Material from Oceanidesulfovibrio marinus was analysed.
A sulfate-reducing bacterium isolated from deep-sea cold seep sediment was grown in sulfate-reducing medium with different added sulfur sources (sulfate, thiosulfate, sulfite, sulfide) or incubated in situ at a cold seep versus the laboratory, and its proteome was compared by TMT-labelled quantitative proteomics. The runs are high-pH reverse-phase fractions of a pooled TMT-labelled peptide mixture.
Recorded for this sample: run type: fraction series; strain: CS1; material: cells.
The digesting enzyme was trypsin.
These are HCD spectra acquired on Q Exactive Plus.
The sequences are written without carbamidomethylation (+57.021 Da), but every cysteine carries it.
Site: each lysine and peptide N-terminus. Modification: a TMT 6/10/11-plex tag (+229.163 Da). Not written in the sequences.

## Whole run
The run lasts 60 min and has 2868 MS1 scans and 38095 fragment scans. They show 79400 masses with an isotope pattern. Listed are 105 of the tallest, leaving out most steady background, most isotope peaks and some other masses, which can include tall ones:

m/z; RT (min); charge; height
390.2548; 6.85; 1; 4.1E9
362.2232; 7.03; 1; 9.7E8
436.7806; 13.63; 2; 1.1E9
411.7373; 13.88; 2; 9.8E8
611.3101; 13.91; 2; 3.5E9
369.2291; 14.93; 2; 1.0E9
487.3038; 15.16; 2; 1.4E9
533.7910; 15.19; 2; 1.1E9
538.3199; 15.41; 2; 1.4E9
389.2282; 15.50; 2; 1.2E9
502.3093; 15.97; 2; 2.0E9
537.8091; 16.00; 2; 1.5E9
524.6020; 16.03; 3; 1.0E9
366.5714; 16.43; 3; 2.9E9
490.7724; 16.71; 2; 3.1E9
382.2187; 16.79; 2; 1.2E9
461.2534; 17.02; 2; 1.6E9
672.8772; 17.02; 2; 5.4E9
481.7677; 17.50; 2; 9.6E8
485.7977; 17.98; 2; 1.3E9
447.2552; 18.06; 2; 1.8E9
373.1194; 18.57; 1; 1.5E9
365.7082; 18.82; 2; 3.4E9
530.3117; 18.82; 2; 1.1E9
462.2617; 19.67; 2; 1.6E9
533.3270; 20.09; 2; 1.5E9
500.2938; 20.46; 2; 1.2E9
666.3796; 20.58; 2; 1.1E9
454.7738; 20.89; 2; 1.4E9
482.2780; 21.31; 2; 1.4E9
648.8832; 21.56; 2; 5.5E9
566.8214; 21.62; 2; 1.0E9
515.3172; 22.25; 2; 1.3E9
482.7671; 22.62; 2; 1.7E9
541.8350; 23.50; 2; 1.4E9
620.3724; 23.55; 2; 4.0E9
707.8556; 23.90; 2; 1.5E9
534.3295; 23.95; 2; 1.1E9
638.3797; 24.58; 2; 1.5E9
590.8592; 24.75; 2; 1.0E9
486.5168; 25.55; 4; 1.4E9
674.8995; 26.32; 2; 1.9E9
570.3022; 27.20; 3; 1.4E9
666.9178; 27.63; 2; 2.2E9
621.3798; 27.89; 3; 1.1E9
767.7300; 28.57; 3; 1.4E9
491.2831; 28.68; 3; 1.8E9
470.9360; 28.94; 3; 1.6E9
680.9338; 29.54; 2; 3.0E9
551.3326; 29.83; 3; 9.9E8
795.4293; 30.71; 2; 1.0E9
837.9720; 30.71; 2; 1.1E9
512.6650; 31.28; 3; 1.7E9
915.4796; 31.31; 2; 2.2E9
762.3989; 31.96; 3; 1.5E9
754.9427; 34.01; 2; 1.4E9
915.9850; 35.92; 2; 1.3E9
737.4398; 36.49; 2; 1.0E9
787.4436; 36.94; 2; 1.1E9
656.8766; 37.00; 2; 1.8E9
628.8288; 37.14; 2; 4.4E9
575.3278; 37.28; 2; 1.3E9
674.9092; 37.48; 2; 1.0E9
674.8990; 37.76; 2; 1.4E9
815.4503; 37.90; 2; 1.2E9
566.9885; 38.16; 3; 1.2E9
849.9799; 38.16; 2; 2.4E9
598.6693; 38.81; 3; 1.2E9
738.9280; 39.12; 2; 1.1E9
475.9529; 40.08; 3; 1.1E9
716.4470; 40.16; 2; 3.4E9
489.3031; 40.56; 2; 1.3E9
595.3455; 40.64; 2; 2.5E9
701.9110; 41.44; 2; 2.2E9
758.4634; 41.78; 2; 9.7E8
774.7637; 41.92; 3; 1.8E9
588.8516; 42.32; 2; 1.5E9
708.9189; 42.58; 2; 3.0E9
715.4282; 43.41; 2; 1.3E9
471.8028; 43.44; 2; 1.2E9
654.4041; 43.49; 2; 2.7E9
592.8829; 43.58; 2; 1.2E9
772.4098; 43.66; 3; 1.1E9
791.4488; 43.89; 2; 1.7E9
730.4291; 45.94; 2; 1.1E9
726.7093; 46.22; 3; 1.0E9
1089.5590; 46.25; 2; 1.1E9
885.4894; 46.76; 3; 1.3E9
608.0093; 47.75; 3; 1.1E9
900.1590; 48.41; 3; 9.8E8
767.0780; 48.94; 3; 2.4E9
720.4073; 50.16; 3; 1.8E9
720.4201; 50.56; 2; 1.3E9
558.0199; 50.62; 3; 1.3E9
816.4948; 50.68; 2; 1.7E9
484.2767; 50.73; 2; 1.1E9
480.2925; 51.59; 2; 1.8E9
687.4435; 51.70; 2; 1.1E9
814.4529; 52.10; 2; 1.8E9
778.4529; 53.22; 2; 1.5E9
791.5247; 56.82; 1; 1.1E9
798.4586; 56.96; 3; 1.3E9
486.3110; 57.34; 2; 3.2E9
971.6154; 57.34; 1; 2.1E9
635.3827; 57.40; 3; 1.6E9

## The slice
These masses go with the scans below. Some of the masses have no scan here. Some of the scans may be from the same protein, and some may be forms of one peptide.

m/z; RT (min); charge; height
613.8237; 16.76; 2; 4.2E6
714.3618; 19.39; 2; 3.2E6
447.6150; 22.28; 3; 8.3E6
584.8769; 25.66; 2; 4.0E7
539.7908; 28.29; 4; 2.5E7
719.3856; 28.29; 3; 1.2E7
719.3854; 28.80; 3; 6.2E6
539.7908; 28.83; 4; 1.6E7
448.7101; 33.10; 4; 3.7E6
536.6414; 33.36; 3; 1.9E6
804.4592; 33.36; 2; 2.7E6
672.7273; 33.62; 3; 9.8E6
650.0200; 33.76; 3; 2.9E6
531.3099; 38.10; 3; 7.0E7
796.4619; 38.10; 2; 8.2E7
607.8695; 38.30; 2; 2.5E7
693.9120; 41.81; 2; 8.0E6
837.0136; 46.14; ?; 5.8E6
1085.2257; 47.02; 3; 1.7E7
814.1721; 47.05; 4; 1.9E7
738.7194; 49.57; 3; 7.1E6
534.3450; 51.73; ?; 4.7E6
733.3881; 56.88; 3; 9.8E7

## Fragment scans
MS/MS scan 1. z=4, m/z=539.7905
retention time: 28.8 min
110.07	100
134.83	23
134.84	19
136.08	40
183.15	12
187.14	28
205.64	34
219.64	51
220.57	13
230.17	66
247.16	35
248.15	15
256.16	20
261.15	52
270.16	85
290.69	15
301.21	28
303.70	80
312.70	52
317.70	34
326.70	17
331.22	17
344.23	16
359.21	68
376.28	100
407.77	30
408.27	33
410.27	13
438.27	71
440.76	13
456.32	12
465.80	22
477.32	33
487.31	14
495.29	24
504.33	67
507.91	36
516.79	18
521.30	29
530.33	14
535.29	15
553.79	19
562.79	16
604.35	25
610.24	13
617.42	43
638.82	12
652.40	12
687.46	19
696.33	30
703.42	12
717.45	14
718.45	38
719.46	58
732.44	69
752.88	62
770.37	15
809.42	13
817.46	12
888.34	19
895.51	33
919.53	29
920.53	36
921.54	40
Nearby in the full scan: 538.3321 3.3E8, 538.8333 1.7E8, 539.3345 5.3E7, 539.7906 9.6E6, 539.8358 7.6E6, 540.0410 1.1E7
Peptide candidates: {"AHTILDEDHYDLQK": 0.99}
Matched peaks:
mz,ion
110.07,Imm-H
136.08,Imm-Y
219.64,b2++
230.17,whole tag
261.15,b3-H2O++
270.16,b3++
301.21,b1
317.70,b4-H2O++
326.70,b4++
376.28,y1
410.27,a2
438.27,b2
440.76,b6++
487.31,y2-NH3
504.33,y2
516.79,y6++
521.30,b3-H2O
535.29,precursor-H2O++++
553.79,b8-H2O++
562.79,b8++
617.42,y3
638.82,y8++
652.40,b4
696.33,y9++
732.44,y4
752.88,y10++
770.37,b11++
809.42,y11++
895.51,y5

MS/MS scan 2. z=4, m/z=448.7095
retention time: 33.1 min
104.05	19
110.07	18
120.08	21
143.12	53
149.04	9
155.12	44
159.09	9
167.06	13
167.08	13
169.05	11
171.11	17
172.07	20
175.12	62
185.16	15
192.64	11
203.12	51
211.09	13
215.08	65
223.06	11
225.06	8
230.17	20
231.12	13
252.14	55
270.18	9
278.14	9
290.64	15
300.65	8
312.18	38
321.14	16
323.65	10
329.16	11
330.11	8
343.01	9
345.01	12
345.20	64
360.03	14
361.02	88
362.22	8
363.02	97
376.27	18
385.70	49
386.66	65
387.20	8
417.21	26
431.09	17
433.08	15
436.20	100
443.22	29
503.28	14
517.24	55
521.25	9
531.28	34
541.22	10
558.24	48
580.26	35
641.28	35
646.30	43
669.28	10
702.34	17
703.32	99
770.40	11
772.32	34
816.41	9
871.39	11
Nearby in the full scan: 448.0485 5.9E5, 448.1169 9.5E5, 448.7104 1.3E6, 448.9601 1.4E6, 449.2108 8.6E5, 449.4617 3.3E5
Peptide candidates: unassigned

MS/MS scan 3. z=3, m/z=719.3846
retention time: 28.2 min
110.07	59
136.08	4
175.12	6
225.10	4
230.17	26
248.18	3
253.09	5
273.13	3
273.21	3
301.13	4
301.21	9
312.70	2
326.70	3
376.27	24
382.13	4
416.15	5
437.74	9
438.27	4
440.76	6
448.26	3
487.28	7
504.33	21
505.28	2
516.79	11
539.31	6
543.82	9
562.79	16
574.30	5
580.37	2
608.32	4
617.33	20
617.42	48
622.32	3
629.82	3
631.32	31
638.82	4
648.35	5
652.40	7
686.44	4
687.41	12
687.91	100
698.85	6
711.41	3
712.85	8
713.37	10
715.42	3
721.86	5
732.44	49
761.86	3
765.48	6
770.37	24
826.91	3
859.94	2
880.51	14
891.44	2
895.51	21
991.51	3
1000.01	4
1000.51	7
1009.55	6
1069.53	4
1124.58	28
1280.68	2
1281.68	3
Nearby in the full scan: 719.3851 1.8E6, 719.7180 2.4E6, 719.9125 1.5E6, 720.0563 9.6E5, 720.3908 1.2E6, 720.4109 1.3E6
Same neutral mass as scan 1, in a different charge state. Recurring here: that scan's b11++, y1, y2, y3, y4, y5, y6++ and y8++.
Peptide candidates: {"AHTILDEDHYDLQK": 0.99}
Matched peaks:
mz,ion
110.07,Imm-H
136.08,Imm-Y
225.10,DH-CO internal
230.17,whole tag
253.09,DH internal
273.13,HY-CO internal
273.21,a1
301.13,HY internal
301.21,b1
326.70,b4++
376.27,y1
382.13,EDH internal
416.15,DHY internal
438.27,b2
440.76,b6++
448.26,y5++
504.33,y2
505.28,b7++
516.79,y6++
539.31,b3
562.79,b8++
574.30,y7++
617.42,y3
622.32,b9-H2O++
629.82,y8-H2O++
631.32,b9++
638.82,y8++
652.40,b4
712.85,b10++
713.37,precursor-H2O+++
715.42,y4-NH3
732.44,y4
765.48,b5
770.37,b11++
826.91,b12++
859.94,y12++
880.51,b6
895.51,y5
1009.55,b7
1124.58,b8

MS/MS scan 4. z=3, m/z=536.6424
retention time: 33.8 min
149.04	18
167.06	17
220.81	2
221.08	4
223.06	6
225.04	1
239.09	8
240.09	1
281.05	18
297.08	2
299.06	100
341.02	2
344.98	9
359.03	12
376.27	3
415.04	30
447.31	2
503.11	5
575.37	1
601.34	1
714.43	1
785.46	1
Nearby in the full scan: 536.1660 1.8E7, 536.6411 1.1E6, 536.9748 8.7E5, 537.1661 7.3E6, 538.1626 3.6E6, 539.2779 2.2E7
Peptide candidates: {"ELELATM(ox)QAK": 0.90}
Matched peaks:
mz,ion
376.27,y1
447.31,y2
575.37,y3
601.34,b3
714.43,b4
785.46,b5

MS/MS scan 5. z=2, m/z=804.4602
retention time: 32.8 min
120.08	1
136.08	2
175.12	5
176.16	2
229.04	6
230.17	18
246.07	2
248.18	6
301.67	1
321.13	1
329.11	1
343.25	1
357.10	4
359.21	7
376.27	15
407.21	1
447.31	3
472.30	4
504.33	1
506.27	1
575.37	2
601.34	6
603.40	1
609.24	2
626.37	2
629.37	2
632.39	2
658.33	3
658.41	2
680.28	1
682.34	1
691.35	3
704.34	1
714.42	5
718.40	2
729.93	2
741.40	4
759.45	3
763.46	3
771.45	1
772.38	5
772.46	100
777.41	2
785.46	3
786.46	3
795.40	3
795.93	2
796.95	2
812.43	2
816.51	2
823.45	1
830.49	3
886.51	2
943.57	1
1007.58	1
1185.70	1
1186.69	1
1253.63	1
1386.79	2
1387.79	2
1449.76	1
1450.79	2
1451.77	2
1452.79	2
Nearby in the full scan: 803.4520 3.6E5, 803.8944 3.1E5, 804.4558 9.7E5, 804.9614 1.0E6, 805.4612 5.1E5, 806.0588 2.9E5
The same neutral mass as scan 4, at another charge. The peaks in common include scan 4's b3, b4, b5, y1, y2 and y3.
Peptide candidates: {"ELELATM(ox)QAK": 0.99}
Matched peaks:
mz,ion
230.17,whole tag
359.21,b1
376.27,y1
447.31,y2
472.30,b2
575.37,y3
601.34,b3
658.41,y4-CH4SO
714.42,b4
759.45,y5-CH4SO
772.46,precursor-CH4SO++
785.46,b5
823.45,y5
830.49,y6-CH4SO
886.51,b6
943.57,y7-CH4SO
1007.58,y7
1185.70,y9-CH4SO

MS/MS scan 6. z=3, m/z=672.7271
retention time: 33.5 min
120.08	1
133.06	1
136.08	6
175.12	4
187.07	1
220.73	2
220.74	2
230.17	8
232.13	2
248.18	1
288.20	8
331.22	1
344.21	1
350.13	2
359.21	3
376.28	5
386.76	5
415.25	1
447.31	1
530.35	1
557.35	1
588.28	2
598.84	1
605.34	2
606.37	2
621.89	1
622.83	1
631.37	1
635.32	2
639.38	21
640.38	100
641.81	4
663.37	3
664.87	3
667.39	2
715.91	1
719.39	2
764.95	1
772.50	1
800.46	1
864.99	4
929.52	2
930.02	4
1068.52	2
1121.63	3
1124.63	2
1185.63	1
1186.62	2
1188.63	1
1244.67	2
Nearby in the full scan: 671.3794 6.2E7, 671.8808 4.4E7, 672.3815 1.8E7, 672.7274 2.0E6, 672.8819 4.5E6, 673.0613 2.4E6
Peptide candidates: {"NAKPPFSQTVAELR": 0.90}
Matched peaks:
mz,ion
120.08,Imm-F
175.12,y1
230.17,whole tag
288.20,y2
344.21,b1
386.76,b3++
415.25,b2
557.35,b6++
622.83,y11++
764.95,b10++
772.50,b3
800.46,b11++
864.99,b12++
1244.67,y11

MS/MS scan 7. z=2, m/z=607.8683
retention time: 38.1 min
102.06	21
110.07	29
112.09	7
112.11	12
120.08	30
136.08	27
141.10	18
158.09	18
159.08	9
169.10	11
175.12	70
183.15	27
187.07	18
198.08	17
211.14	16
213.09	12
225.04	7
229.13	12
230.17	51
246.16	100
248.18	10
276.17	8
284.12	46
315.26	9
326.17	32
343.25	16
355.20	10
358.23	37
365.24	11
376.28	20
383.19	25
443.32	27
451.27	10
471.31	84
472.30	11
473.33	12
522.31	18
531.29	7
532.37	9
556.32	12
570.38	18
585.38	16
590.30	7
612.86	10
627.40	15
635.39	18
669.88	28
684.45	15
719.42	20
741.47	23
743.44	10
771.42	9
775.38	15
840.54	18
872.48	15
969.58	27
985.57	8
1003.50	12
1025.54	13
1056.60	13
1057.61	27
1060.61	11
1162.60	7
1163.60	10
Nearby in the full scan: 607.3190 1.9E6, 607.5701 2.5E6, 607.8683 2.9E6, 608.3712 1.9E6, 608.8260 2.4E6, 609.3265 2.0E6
Peptide candidates: {"LELVGVEAR": 0.99}
Matched peaks:
mz,ion
102.06,Imm-E
112.09,Imm-R-NH3
158.09,y1-NH3
175.12,y1
229.13,y2-NH3
230.17,whole tag
246.16,y2
315.26,a1
343.25,b1
472.30,b2
531.29,y5
585.38,b3
684.45,b4
741.47,b5
743.44,y7
840.54,b6
872.48,y8
969.58,b7

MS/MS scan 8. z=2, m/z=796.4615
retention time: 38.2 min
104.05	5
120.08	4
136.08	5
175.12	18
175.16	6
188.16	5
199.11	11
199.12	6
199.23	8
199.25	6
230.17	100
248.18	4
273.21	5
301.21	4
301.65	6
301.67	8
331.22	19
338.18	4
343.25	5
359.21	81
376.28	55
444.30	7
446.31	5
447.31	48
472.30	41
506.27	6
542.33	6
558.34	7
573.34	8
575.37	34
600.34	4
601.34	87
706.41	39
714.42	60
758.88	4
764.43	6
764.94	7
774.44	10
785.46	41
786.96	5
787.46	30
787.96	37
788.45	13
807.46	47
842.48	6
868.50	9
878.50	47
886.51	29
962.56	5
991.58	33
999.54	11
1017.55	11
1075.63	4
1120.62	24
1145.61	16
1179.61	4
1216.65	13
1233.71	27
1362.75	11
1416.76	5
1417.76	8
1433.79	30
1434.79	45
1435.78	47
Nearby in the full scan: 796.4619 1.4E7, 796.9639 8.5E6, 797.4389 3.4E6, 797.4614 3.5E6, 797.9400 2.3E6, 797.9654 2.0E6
Against scan 4, the neutral mass is about 16.00 Da lighter. The peaks in common include that scan's b3, b4, b5, y1, y2 and y3.
Peptide candidates: {"ELELATMQAK": 0.99}
Matched peaks:
mz,ion
104.05,Imm-M
230.17,whole tag
331.22,a1
359.21,b1
376.28,y1
444.30,a2
447.31,y2
472.30,b2
558.34,y3-NH3
573.34,a3
575.37,y3
601.34,b3
706.41,y4
714.42,b4
785.46,b5
787.46,precursor-H2O++
787.96,precursor-H2O++ iso1
807.46,y5
868.50,b6-H2O
878.50,y6
886.51,b6
991.58,y7
999.54,b7-H2O
1017.55,b7
1120.62,y8
1145.61,b8
1216.65,b9
1233.71,y9

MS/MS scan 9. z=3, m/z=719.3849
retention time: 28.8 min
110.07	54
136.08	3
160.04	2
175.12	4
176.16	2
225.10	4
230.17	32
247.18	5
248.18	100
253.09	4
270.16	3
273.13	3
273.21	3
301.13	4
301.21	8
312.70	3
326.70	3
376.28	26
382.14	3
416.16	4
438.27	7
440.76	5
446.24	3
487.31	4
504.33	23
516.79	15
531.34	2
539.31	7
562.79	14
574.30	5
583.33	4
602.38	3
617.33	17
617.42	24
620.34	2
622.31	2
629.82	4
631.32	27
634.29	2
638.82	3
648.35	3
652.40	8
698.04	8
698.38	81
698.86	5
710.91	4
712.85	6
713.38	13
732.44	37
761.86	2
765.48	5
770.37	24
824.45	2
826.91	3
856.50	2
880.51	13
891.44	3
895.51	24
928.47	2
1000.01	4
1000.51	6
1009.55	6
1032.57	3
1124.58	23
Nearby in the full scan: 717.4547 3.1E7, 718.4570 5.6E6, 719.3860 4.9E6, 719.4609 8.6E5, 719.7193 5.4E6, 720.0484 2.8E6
Same neutral mass as scan 1, in a different charge state and at about the same time. The peaks in common include scan 1's b11++, y1, y2, y3, y4, y5, y6++ and y8++.
Peptide candidates: {"AHTILDEDHYDLQK": 0.99}
Matched peaks:
mz,ion
110.07,Imm-H
136.08,Imm-Y
225.10,DH-CO internal
230.17,whole tag
253.09,DH internal
270.16,b3++
273.13,HY-CO internal
273.21,a1
301.13,HY internal
301.21,b1
326.70,b4++
376.28,y1
382.14,EDH internal
416.16,DHY internal
438.27,b2
440.76,b6++
487.31,y2-NH3
504.33,y2
516.79,y6++
539.31,b3
562.79,b8++
574.30,y7++
617.42,y3
622.31,b9-H2O++
629.82,y8-H2O++
631.32,b9++
638.82,y8++
652.40,b4
712.85,b10++
713.38,precursor-H2O+++
732.44,y4
765.48,b5
770.37,b11++
826.91,b12++
880.51,b6
895.51,y5
928.47,y13++
1009.55,b7
1032.57,y6
1124.58,b8

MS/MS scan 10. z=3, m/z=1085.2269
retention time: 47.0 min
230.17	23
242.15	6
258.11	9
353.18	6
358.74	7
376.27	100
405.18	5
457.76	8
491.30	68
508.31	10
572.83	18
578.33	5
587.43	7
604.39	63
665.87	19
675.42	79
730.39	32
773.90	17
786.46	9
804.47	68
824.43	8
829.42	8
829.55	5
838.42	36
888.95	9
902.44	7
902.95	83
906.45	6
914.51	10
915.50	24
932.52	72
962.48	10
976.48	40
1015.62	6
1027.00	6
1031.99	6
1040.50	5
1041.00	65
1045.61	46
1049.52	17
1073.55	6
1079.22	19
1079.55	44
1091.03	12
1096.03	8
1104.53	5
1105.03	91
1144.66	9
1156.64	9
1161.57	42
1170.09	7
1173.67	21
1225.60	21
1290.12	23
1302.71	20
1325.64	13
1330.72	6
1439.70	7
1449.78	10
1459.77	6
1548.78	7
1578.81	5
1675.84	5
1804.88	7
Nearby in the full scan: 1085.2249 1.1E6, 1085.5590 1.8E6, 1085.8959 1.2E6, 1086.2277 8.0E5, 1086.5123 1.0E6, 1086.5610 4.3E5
Peptide candidates: {"KELGEEGEESEEFEQLQEALDK": 0.99}
Matched peaks:
mz,ion
230.17,whole tag
242.15,QL internal
258.11,EQ internal
358.74,b2++
376.27,y1
405.18,FEQ internal
457.76,y6-H2O++
491.30,y2
508.31,b5++
572.83,b6++
578.33,y8-H2O++
587.43,b1
604.39,y3
665.87,b8++
675.42,y4
730.39,b9++
773.90,b10++
786.46,y5-H2O
804.47,y5
829.42,b11-H2O++
829.55,b3
838.42,b11++
888.95,y13-H2O++
902.95,b12++
914.51,y6-H2O
915.50,y6-NH3
932.52,y6
962.48,y14++
976.48,b13++
1015.62,b5
1027.00,y15++
1031.99,b14-H2O++
1041.00,b14++
1045.61,y7
1079.22,precursor-H2O+++
1079.55,precursor-NH3+++
1096.03,b15-H2O++
1105.03,b15++
1144.66,b6
1156.64,y8-NH3
1161.57,b16++
1173.67,y8
1225.60,b17++
1290.12,b18++
1302.71,y9
1325.64,b19++
1330.72,b8
1439.70,b21++
1449.78,y10
1459.77,b9
1578.81,y11
1675.84,b11
1804.88,b12

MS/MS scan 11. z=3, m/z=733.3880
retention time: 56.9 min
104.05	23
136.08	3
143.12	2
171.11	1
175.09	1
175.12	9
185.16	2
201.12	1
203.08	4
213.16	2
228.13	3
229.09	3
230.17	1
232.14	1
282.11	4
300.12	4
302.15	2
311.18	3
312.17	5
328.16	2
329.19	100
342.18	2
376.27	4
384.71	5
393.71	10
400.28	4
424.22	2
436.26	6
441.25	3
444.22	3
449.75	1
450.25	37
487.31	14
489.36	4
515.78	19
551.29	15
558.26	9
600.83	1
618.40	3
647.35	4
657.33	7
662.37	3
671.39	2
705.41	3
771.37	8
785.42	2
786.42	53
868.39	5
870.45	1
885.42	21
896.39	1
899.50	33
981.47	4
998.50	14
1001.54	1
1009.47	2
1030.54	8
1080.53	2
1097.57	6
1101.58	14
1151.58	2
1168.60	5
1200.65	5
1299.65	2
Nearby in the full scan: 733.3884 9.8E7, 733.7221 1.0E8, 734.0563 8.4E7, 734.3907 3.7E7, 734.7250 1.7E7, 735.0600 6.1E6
Peptide candidates: {"GISPSDIMAVLNNVNDPGR": 0.99}
Matched peaks:
mz,ion
104.05,Imm-M
143.12,AV-CO internal
171.11,AV internal
175.09,MA-CO internal
175.12,y1
185.16,VL-CO internal
201.12,IS internal
203.08,MA internal
213.16,VL internal
228.13,LN internal
229.09,NN internal
230.17,whole tag
232.14,y2
282.11,PSD-H2O internal
300.12,PSD internal
302.15,MAV internal
311.18,y3-H2O
312.17,y3-NH3
328.16,NNV internal
329.19,y3
342.18,LNN internal
400.28,b2
441.25,VLNN internal
444.22,y4
487.31,b3
558.26,y5
657.33,y6
671.39,b5
771.37,y7
786.42,b6
868.39,y8-NH3
885.42,y8
899.50,b7
981.47,y9-NH3
998.50,y9
1030.54,b8
1080.53,y10-NH3
1097.57,y10
1101.58,b9
1151.58,y11-NH3
1168.60,y11
1200.65,b10
1299.65,y12

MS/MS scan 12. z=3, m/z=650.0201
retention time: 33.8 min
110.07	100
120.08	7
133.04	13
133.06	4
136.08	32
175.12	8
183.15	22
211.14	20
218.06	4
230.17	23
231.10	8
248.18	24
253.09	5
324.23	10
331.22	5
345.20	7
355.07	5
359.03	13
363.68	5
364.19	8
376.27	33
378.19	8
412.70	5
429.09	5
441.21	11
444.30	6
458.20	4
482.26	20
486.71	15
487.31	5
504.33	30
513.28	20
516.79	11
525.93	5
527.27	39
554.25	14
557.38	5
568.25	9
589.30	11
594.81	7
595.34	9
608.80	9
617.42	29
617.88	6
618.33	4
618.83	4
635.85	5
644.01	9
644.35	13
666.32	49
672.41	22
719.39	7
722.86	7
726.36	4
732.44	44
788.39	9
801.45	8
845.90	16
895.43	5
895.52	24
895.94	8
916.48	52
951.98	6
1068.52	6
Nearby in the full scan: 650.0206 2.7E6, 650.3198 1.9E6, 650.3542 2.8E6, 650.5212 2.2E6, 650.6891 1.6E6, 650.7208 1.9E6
Relative to scan 3, the neutral mass is about 208.09 Da lighter. Shared peaks include that scan's y1, y2, y3, y4 and y6++. Moved by the same mass: scan 3's b3 to 331.22 (b1 here), b4 to 444.30 (b2 here), b5 to 557.38 (b3 here), b6 to 672.41 (b4 here), b7 to 801.45 (b5 here).
Peptide candidates: {"TILDEDHYDLQK": 0.99}
Matched peaks:
mz,ion
110.07,Imm-H
136.08,Imm-Y
230.17,whole tag
253.09,DH internal
331.22,b1
376.27,y1
444.30,b2
487.31,y2-NH3
504.33,y2
516.79,y6++
527.27,b7++
557.38,b3
608.80,b8++
617.42,y3
644.01,precursor-H2O+++
644.35,precursor-NH3+++
666.32,b9++
672.41,b4
722.86,b10++
732.44,y4
801.45,b5
916.48,b6

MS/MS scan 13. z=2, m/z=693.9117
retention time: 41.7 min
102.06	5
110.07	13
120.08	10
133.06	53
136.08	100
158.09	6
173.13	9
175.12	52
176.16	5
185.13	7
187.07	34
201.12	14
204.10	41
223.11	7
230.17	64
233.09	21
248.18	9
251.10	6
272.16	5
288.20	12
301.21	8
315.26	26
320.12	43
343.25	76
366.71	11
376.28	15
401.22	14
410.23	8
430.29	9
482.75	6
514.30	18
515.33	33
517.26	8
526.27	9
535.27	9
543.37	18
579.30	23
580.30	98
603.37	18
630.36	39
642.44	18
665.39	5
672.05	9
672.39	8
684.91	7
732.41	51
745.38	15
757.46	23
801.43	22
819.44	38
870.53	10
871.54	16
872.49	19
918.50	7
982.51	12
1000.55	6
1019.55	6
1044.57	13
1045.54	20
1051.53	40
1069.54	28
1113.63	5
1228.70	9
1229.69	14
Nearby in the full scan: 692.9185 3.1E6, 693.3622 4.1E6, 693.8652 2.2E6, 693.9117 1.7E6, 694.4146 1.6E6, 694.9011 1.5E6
Peptide candidates: {"LSLVN(deam)DQLVR": 0.99}
Matched peaks:
mz,ion
158.09,y1-NH3
175.12,y1
230.17,whole tag
315.26,a1
343.25,b1
430.29,b2
515.33,y4
543.37,b3
630.36,y5
642.44,b4
684.91,precursor-H2O++
745.38,y6
757.46,b5
872.49,b6
1000.55,b7
1044.57,y9
1113.63,b8

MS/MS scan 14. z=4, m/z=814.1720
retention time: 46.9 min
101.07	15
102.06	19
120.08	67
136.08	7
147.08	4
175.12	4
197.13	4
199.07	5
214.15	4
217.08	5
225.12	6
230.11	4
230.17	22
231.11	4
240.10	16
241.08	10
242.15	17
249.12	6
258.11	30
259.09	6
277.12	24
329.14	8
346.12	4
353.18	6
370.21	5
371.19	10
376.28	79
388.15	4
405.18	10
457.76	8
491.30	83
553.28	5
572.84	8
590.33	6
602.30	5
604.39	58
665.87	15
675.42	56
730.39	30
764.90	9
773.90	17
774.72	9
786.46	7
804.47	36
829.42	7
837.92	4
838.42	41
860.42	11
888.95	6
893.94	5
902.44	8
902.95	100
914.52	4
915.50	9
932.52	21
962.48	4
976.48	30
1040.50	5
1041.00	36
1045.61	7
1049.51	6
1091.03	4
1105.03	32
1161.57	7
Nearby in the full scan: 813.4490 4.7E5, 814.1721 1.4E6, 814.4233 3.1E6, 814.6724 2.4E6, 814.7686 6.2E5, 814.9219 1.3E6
Same neutral mass as scan 10, at another charge and at about the same time. The peaks in common include scan 10's b16++, y1, y2, y3, y4, y5, y6 and y7.
Peptide candidates: {"KELGEEGEESEEFEQLQEALDK": 0.99}
Matched peaks:
mz,ion
101.07,Imm-Q
102.06,Imm-E
120.08,Imm-F
199.07,ES-H2O internal
214.15,QL-CO internal
217.08,ES internal
230.11,EQ-CO internal
230.17,whole tag
240.10,EQ-H2O internal
241.08,EE-H2O internal
242.15,QL internal
249.12,EF-CO internal
258.11,EQ internal
259.09,EE internal
277.12,EF internal
329.14,QEA internal
346.12,EES internal
353.18,EQL-H2O internal
370.21,QLQ internal
371.19,EQL internal
376.28,y1
405.18,FEQ internal
457.76,y6-H2O++
491.30,y2
572.84,b6++
604.39,y3
665.87,b8++
675.42,y4
730.39,b9++
764.90,b10-H2O++
773.90,b10++
786.46,y5-H2O
804.47,y5
829.42,b11-H2O++
838.42,b11++
888.95,y13-H2O++
893.94,b12-H2O++
902.95,b12++
914.52,y6-H2O
915.50,y6-NH3
932.52,y6
976.48,b13++
1041.00,b14++
1045.61,y7
1105.03,b15++
1161.57,b16++

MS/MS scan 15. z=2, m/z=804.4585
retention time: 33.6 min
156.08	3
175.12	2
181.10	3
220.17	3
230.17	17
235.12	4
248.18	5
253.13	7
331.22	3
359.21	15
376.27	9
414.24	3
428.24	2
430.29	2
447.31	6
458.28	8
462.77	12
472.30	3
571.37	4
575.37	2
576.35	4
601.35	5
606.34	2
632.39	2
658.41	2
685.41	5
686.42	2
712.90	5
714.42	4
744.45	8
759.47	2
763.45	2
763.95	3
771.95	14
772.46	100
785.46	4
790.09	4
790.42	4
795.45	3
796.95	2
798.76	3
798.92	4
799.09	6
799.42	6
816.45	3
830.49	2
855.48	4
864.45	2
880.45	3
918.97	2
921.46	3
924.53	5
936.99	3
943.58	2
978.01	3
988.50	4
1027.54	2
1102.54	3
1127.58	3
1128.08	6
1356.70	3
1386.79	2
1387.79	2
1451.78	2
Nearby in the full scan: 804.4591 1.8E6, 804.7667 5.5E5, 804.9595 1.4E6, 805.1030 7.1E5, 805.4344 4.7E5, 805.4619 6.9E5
The same neutral mass as scan 4, in a different charge state and at about the same time. Shared peaks include that scan's b4, b5, y1, y2 and y3.
Peptide candidates: {"ELELATM(ox)QAK": 0.99}
Matched peaks:
mz,ion
230.17,whole tag
331.22,a1
359.21,b1
376.27,y1
430.29,y2-NH3
447.31,y2
472.30,b2
575.37,y3
658.41,y4-CH4SO
714.42,b4
772.46,precursor-CH4SO++
785.46,b5
795.45,precursor-H2O++
830.49,y6-CH4SO
943.58,y7-CH4SO

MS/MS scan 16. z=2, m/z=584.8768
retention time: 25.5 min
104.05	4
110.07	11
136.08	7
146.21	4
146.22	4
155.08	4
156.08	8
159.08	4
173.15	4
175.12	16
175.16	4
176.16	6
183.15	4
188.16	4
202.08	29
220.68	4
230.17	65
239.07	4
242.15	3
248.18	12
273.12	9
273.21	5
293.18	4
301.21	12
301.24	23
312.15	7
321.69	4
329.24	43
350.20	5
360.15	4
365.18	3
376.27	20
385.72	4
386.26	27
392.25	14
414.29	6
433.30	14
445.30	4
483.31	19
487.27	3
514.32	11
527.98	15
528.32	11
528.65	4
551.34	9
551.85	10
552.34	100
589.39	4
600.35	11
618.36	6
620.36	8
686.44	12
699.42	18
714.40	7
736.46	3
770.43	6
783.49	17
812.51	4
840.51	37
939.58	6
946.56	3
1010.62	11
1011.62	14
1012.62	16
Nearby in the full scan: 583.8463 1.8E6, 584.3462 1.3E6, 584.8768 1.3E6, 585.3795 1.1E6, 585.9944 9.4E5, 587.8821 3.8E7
Peptide candidates: {"VGPPGVGK": 0.99}
Matched peaks:
mz,ion
230.17,whole tag
301.24,a1
329.24,b1
376.27,y1
386.26,b2
392.25,y6++
433.30,y2
483.31,b3
589.39,y4
686.44,y5
736.46,b6
783.49,y6
840.51,y7

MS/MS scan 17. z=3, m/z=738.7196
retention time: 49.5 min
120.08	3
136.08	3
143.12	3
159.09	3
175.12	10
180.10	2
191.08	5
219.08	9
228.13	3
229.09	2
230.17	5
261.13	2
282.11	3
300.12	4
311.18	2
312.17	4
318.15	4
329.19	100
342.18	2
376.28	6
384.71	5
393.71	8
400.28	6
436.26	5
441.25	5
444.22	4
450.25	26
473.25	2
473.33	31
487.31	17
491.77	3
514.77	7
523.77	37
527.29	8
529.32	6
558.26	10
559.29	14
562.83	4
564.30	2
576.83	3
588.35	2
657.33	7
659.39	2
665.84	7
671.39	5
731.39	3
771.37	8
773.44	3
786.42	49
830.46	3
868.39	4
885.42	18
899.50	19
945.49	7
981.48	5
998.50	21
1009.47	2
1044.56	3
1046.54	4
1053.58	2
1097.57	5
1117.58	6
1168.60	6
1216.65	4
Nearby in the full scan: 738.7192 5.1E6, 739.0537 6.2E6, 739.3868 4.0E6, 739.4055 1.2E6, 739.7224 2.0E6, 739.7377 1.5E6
Relative to scan 11, the neutral mass is about 15.99 Da heavier. Shared peaks include that scan's y4, y5, y6, y7, y8, y9, y10 and y11. Moved by the same mass: that scan's b8 to 1046.54, b9 to 1117.58, b10 to 1216.65.
Peptide candidates: {"GISPSDIM(ox)AVLNNVNDPGR": 0.99}
Matched peaks:
mz,ion
175.12,y1
191.08,M(ox)A-CO internal
219.08,M(ox)A internal
228.13,LN internal
229.09,NN internal
230.17,whole tag
261.13,IM(ox) internal
282.11,PSD-H2O internal
300.12,PSD internal
311.18,y3-H2O
312.17,y3-NH3
318.15,M(ox)AV internal
329.19,y3
342.18,LNN internal
400.28,b2
441.25,VLNN internal
444.22,y4
487.31,b3
558.26,y5
657.33,y6
671.39,b5
771.37,y7
786.42,b6
868.39,y8-NH3
885.42,y8
899.50,b7
981.48,y9-NH3
998.50,y9
1046.54,b8
1053.58,b9-CH4SO
1097.57,y10
1117.58,b9
1168.60,y11
1216.65,b10

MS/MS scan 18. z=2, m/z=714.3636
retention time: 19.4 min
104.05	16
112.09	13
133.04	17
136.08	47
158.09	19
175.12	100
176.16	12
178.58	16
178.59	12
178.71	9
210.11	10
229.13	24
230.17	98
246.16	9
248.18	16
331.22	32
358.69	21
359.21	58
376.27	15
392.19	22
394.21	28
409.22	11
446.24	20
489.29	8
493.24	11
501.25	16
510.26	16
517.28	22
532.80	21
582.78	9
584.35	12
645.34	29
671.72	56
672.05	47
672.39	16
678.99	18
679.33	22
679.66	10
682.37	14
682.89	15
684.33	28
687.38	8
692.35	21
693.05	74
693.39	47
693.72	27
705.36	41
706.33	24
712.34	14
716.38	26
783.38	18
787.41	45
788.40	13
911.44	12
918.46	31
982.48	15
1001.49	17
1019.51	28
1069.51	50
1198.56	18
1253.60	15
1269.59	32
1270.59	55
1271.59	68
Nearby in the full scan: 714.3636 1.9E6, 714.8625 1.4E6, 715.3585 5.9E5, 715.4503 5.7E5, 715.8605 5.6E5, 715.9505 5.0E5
Peptide candidates: {"ESAQAAMTYAR": 0.99}
Matched peaks:
mz,ion
104.05,Imm-M
112.09,Imm-R-NH3
136.08,Imm-Y
158.09,y1-NH3
175.12,y1
229.13,y2-NH3
230.17,whole tag
246.16,y2
331.22,a1
359.21,b1
392.19,y7++
409.22,y3
446.24,b2
489.29,a3
493.24,y4-NH3
510.26,y4
517.28,b3
645.34,b4
705.36,precursor-H2O++
712.34,y6
716.38,b5
783.38,y7
787.41,b6
911.44,y8
918.46,b7
982.48,y9
1001.49,b8-H2O
1019.51,b8
1069.51,y10
1253.60,b10

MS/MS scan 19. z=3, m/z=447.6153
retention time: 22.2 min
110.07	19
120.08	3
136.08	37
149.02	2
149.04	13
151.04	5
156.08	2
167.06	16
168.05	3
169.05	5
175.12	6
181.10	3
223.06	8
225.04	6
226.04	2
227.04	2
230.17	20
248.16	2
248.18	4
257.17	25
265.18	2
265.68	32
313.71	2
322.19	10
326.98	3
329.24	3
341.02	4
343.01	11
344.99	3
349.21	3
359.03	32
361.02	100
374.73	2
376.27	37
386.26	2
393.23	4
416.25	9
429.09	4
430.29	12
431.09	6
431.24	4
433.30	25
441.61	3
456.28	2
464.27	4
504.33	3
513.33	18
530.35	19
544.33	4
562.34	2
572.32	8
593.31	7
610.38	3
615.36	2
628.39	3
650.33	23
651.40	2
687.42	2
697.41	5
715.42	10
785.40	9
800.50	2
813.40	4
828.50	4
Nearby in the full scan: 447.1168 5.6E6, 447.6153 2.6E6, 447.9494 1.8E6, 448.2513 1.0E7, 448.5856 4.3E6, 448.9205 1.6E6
Peptide candidates: {"VTPTSLHK": 0.99}
Matched peaks:
mz,ion
110.07,Imm-H
230.17,whole tag
257.17,y2++
313.71,y3++
329.24,b1
376.27,y1
430.29,b2
441.61,precursor-H2O+++
456.28,y6++
513.33,y2
610.38,b4-H2O
628.39,b4
687.42,a5
697.41,b5-H2O
715.42,b5
800.50,a6
828.50,b6
Probable second peptide in the scan: YAEGYPGK (3+, m/z 448.25): y2 433.30, b2 464.27, y3 530.35, b3 593.31, b4 650.33, b5 813.40

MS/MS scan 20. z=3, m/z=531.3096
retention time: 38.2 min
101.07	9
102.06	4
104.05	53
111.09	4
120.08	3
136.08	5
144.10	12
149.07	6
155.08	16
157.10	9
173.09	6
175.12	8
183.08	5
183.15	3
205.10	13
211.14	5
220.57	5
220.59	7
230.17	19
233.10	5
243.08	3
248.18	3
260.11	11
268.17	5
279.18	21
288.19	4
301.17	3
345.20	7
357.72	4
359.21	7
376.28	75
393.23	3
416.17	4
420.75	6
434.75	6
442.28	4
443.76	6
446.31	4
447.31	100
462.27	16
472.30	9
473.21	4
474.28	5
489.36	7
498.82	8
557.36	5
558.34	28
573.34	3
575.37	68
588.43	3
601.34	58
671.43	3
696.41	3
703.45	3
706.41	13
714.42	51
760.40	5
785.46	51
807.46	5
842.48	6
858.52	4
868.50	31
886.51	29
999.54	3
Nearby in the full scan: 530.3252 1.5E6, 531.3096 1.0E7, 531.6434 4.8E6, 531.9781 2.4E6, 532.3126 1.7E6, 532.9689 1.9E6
Same neutral mass as scan 8, in a different charge state and at about the same time. Recurring here: that scan's b4, b5, b6, y1, y2, y3, y4 and y5.
Peptide candidates: {"ELELATMQAK": 0.99}
Matched peaks:
mz,ion
101.07,Imm-Q
102.06,Imm-E
104.05,Imm-M
155.08,AT-H2O internal
173.09,AT internal
205.10,TM-CO internal
230.17,whole tag
233.10,TM internal
260.11,MQ internal
288.19,y3++
345.20,y4-NH3++
359.21,b1
376.28,y1
447.31,y2
472.30,b2
557.36,y3-H2O
558.34,y3-NH3
573.34,a3
575.37,y3
601.34,b3
696.41,b4-H2O
706.41,y4
714.42,b4
785.46,b5
807.46,y5
858.52,a6
868.50,b6-H2O
886.51,b6
999.54,b7-H2O

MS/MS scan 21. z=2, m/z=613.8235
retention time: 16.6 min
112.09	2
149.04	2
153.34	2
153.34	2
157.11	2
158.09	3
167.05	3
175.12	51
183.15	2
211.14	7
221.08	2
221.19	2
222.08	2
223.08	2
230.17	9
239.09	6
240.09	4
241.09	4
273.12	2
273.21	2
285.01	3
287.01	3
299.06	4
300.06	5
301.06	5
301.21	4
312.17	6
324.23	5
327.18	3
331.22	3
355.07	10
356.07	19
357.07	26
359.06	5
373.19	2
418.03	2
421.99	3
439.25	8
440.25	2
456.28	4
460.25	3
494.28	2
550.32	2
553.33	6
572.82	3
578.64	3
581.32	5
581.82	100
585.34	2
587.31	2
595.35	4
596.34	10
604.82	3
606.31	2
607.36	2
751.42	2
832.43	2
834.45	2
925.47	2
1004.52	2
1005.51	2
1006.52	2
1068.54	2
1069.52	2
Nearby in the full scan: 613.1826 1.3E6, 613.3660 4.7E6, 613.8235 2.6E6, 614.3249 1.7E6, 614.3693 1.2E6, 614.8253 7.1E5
Peptide candidates: {"TYIGSM(ox)PGR": 0.99}
Matched peaks:
mz,ion
112.09,Imm-R-NH3
157.11,y1-H2O
158.09,y1-NH3
175.12,y1
230.17,whole tag
312.17,y3-NH3
331.22,b1
494.28,b2
581.82,precursor-CH4SO++
604.82,precursor-H2O++
607.36,b3
751.42,b5
832.43,y8-CH4SO
834.45,b6-CH4SO

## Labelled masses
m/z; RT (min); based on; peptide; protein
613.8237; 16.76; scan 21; TYIGSM(ox)PGR; lon
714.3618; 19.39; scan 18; ESAQAAMTYAR; lon
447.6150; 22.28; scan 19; VTPTSLHK; lon
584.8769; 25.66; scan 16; VGPPGVGK; lon
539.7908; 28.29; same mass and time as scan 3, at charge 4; AHTILDEDHYDLQK; lon
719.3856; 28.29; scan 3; AHTILDEDHYDLQK; lon
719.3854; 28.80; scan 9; AHTILDEDHYDLQK; lon
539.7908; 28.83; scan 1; AHTILDEDHYDLQK; lon
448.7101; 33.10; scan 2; unknown; -
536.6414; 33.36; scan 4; ELELATM(ox)QAK; lon
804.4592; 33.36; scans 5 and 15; ELELATM(ox)QAK; lon
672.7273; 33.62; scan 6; NAKPPFSQTVAELR; Phage holin family protein (A0A6P1ZLX7)
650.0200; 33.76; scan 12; TILDEDHYDLQK; lon
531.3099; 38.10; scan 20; ELELATMQAK; lon
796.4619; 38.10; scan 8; ELELATMQAK; lon
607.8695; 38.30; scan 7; LELVGVEAR; Phage holin family protein (A0A6P1ZLX7)
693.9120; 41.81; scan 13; LSLVN(deam)DQLVR; lon
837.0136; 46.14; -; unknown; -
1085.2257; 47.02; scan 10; KELGEEGEESEEFEQLQEALDK; lon
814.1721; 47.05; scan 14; KELGEEGEESEEFEQLQEALDK; lon
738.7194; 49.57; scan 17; GISPSDIM(ox)AVLNNVNDPGR; lon
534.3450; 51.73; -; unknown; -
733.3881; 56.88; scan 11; GISPSDIMAVLNNVNDPGR; lon

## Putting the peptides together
- Scans 1, 3, 4, 5, 8, 9, 10, 11, 12, 13, 14, 15, 16, 17, 18, 19, 20 and 21: 10 peptides of Lon protease (lon, A0A6P1ZFG2). These scans cover residues 177-195, 224-243, 270-291, 347-360, 386-393, 428-436, 601-608 and 667-677 of its 808 residues.
- Scans 6 and 7: 2 peptides of Phage holin family protein (DQK91_06565, A0A6P1ZLX7). These scans cover residues 34-42 and 110-123 of its 129 residues.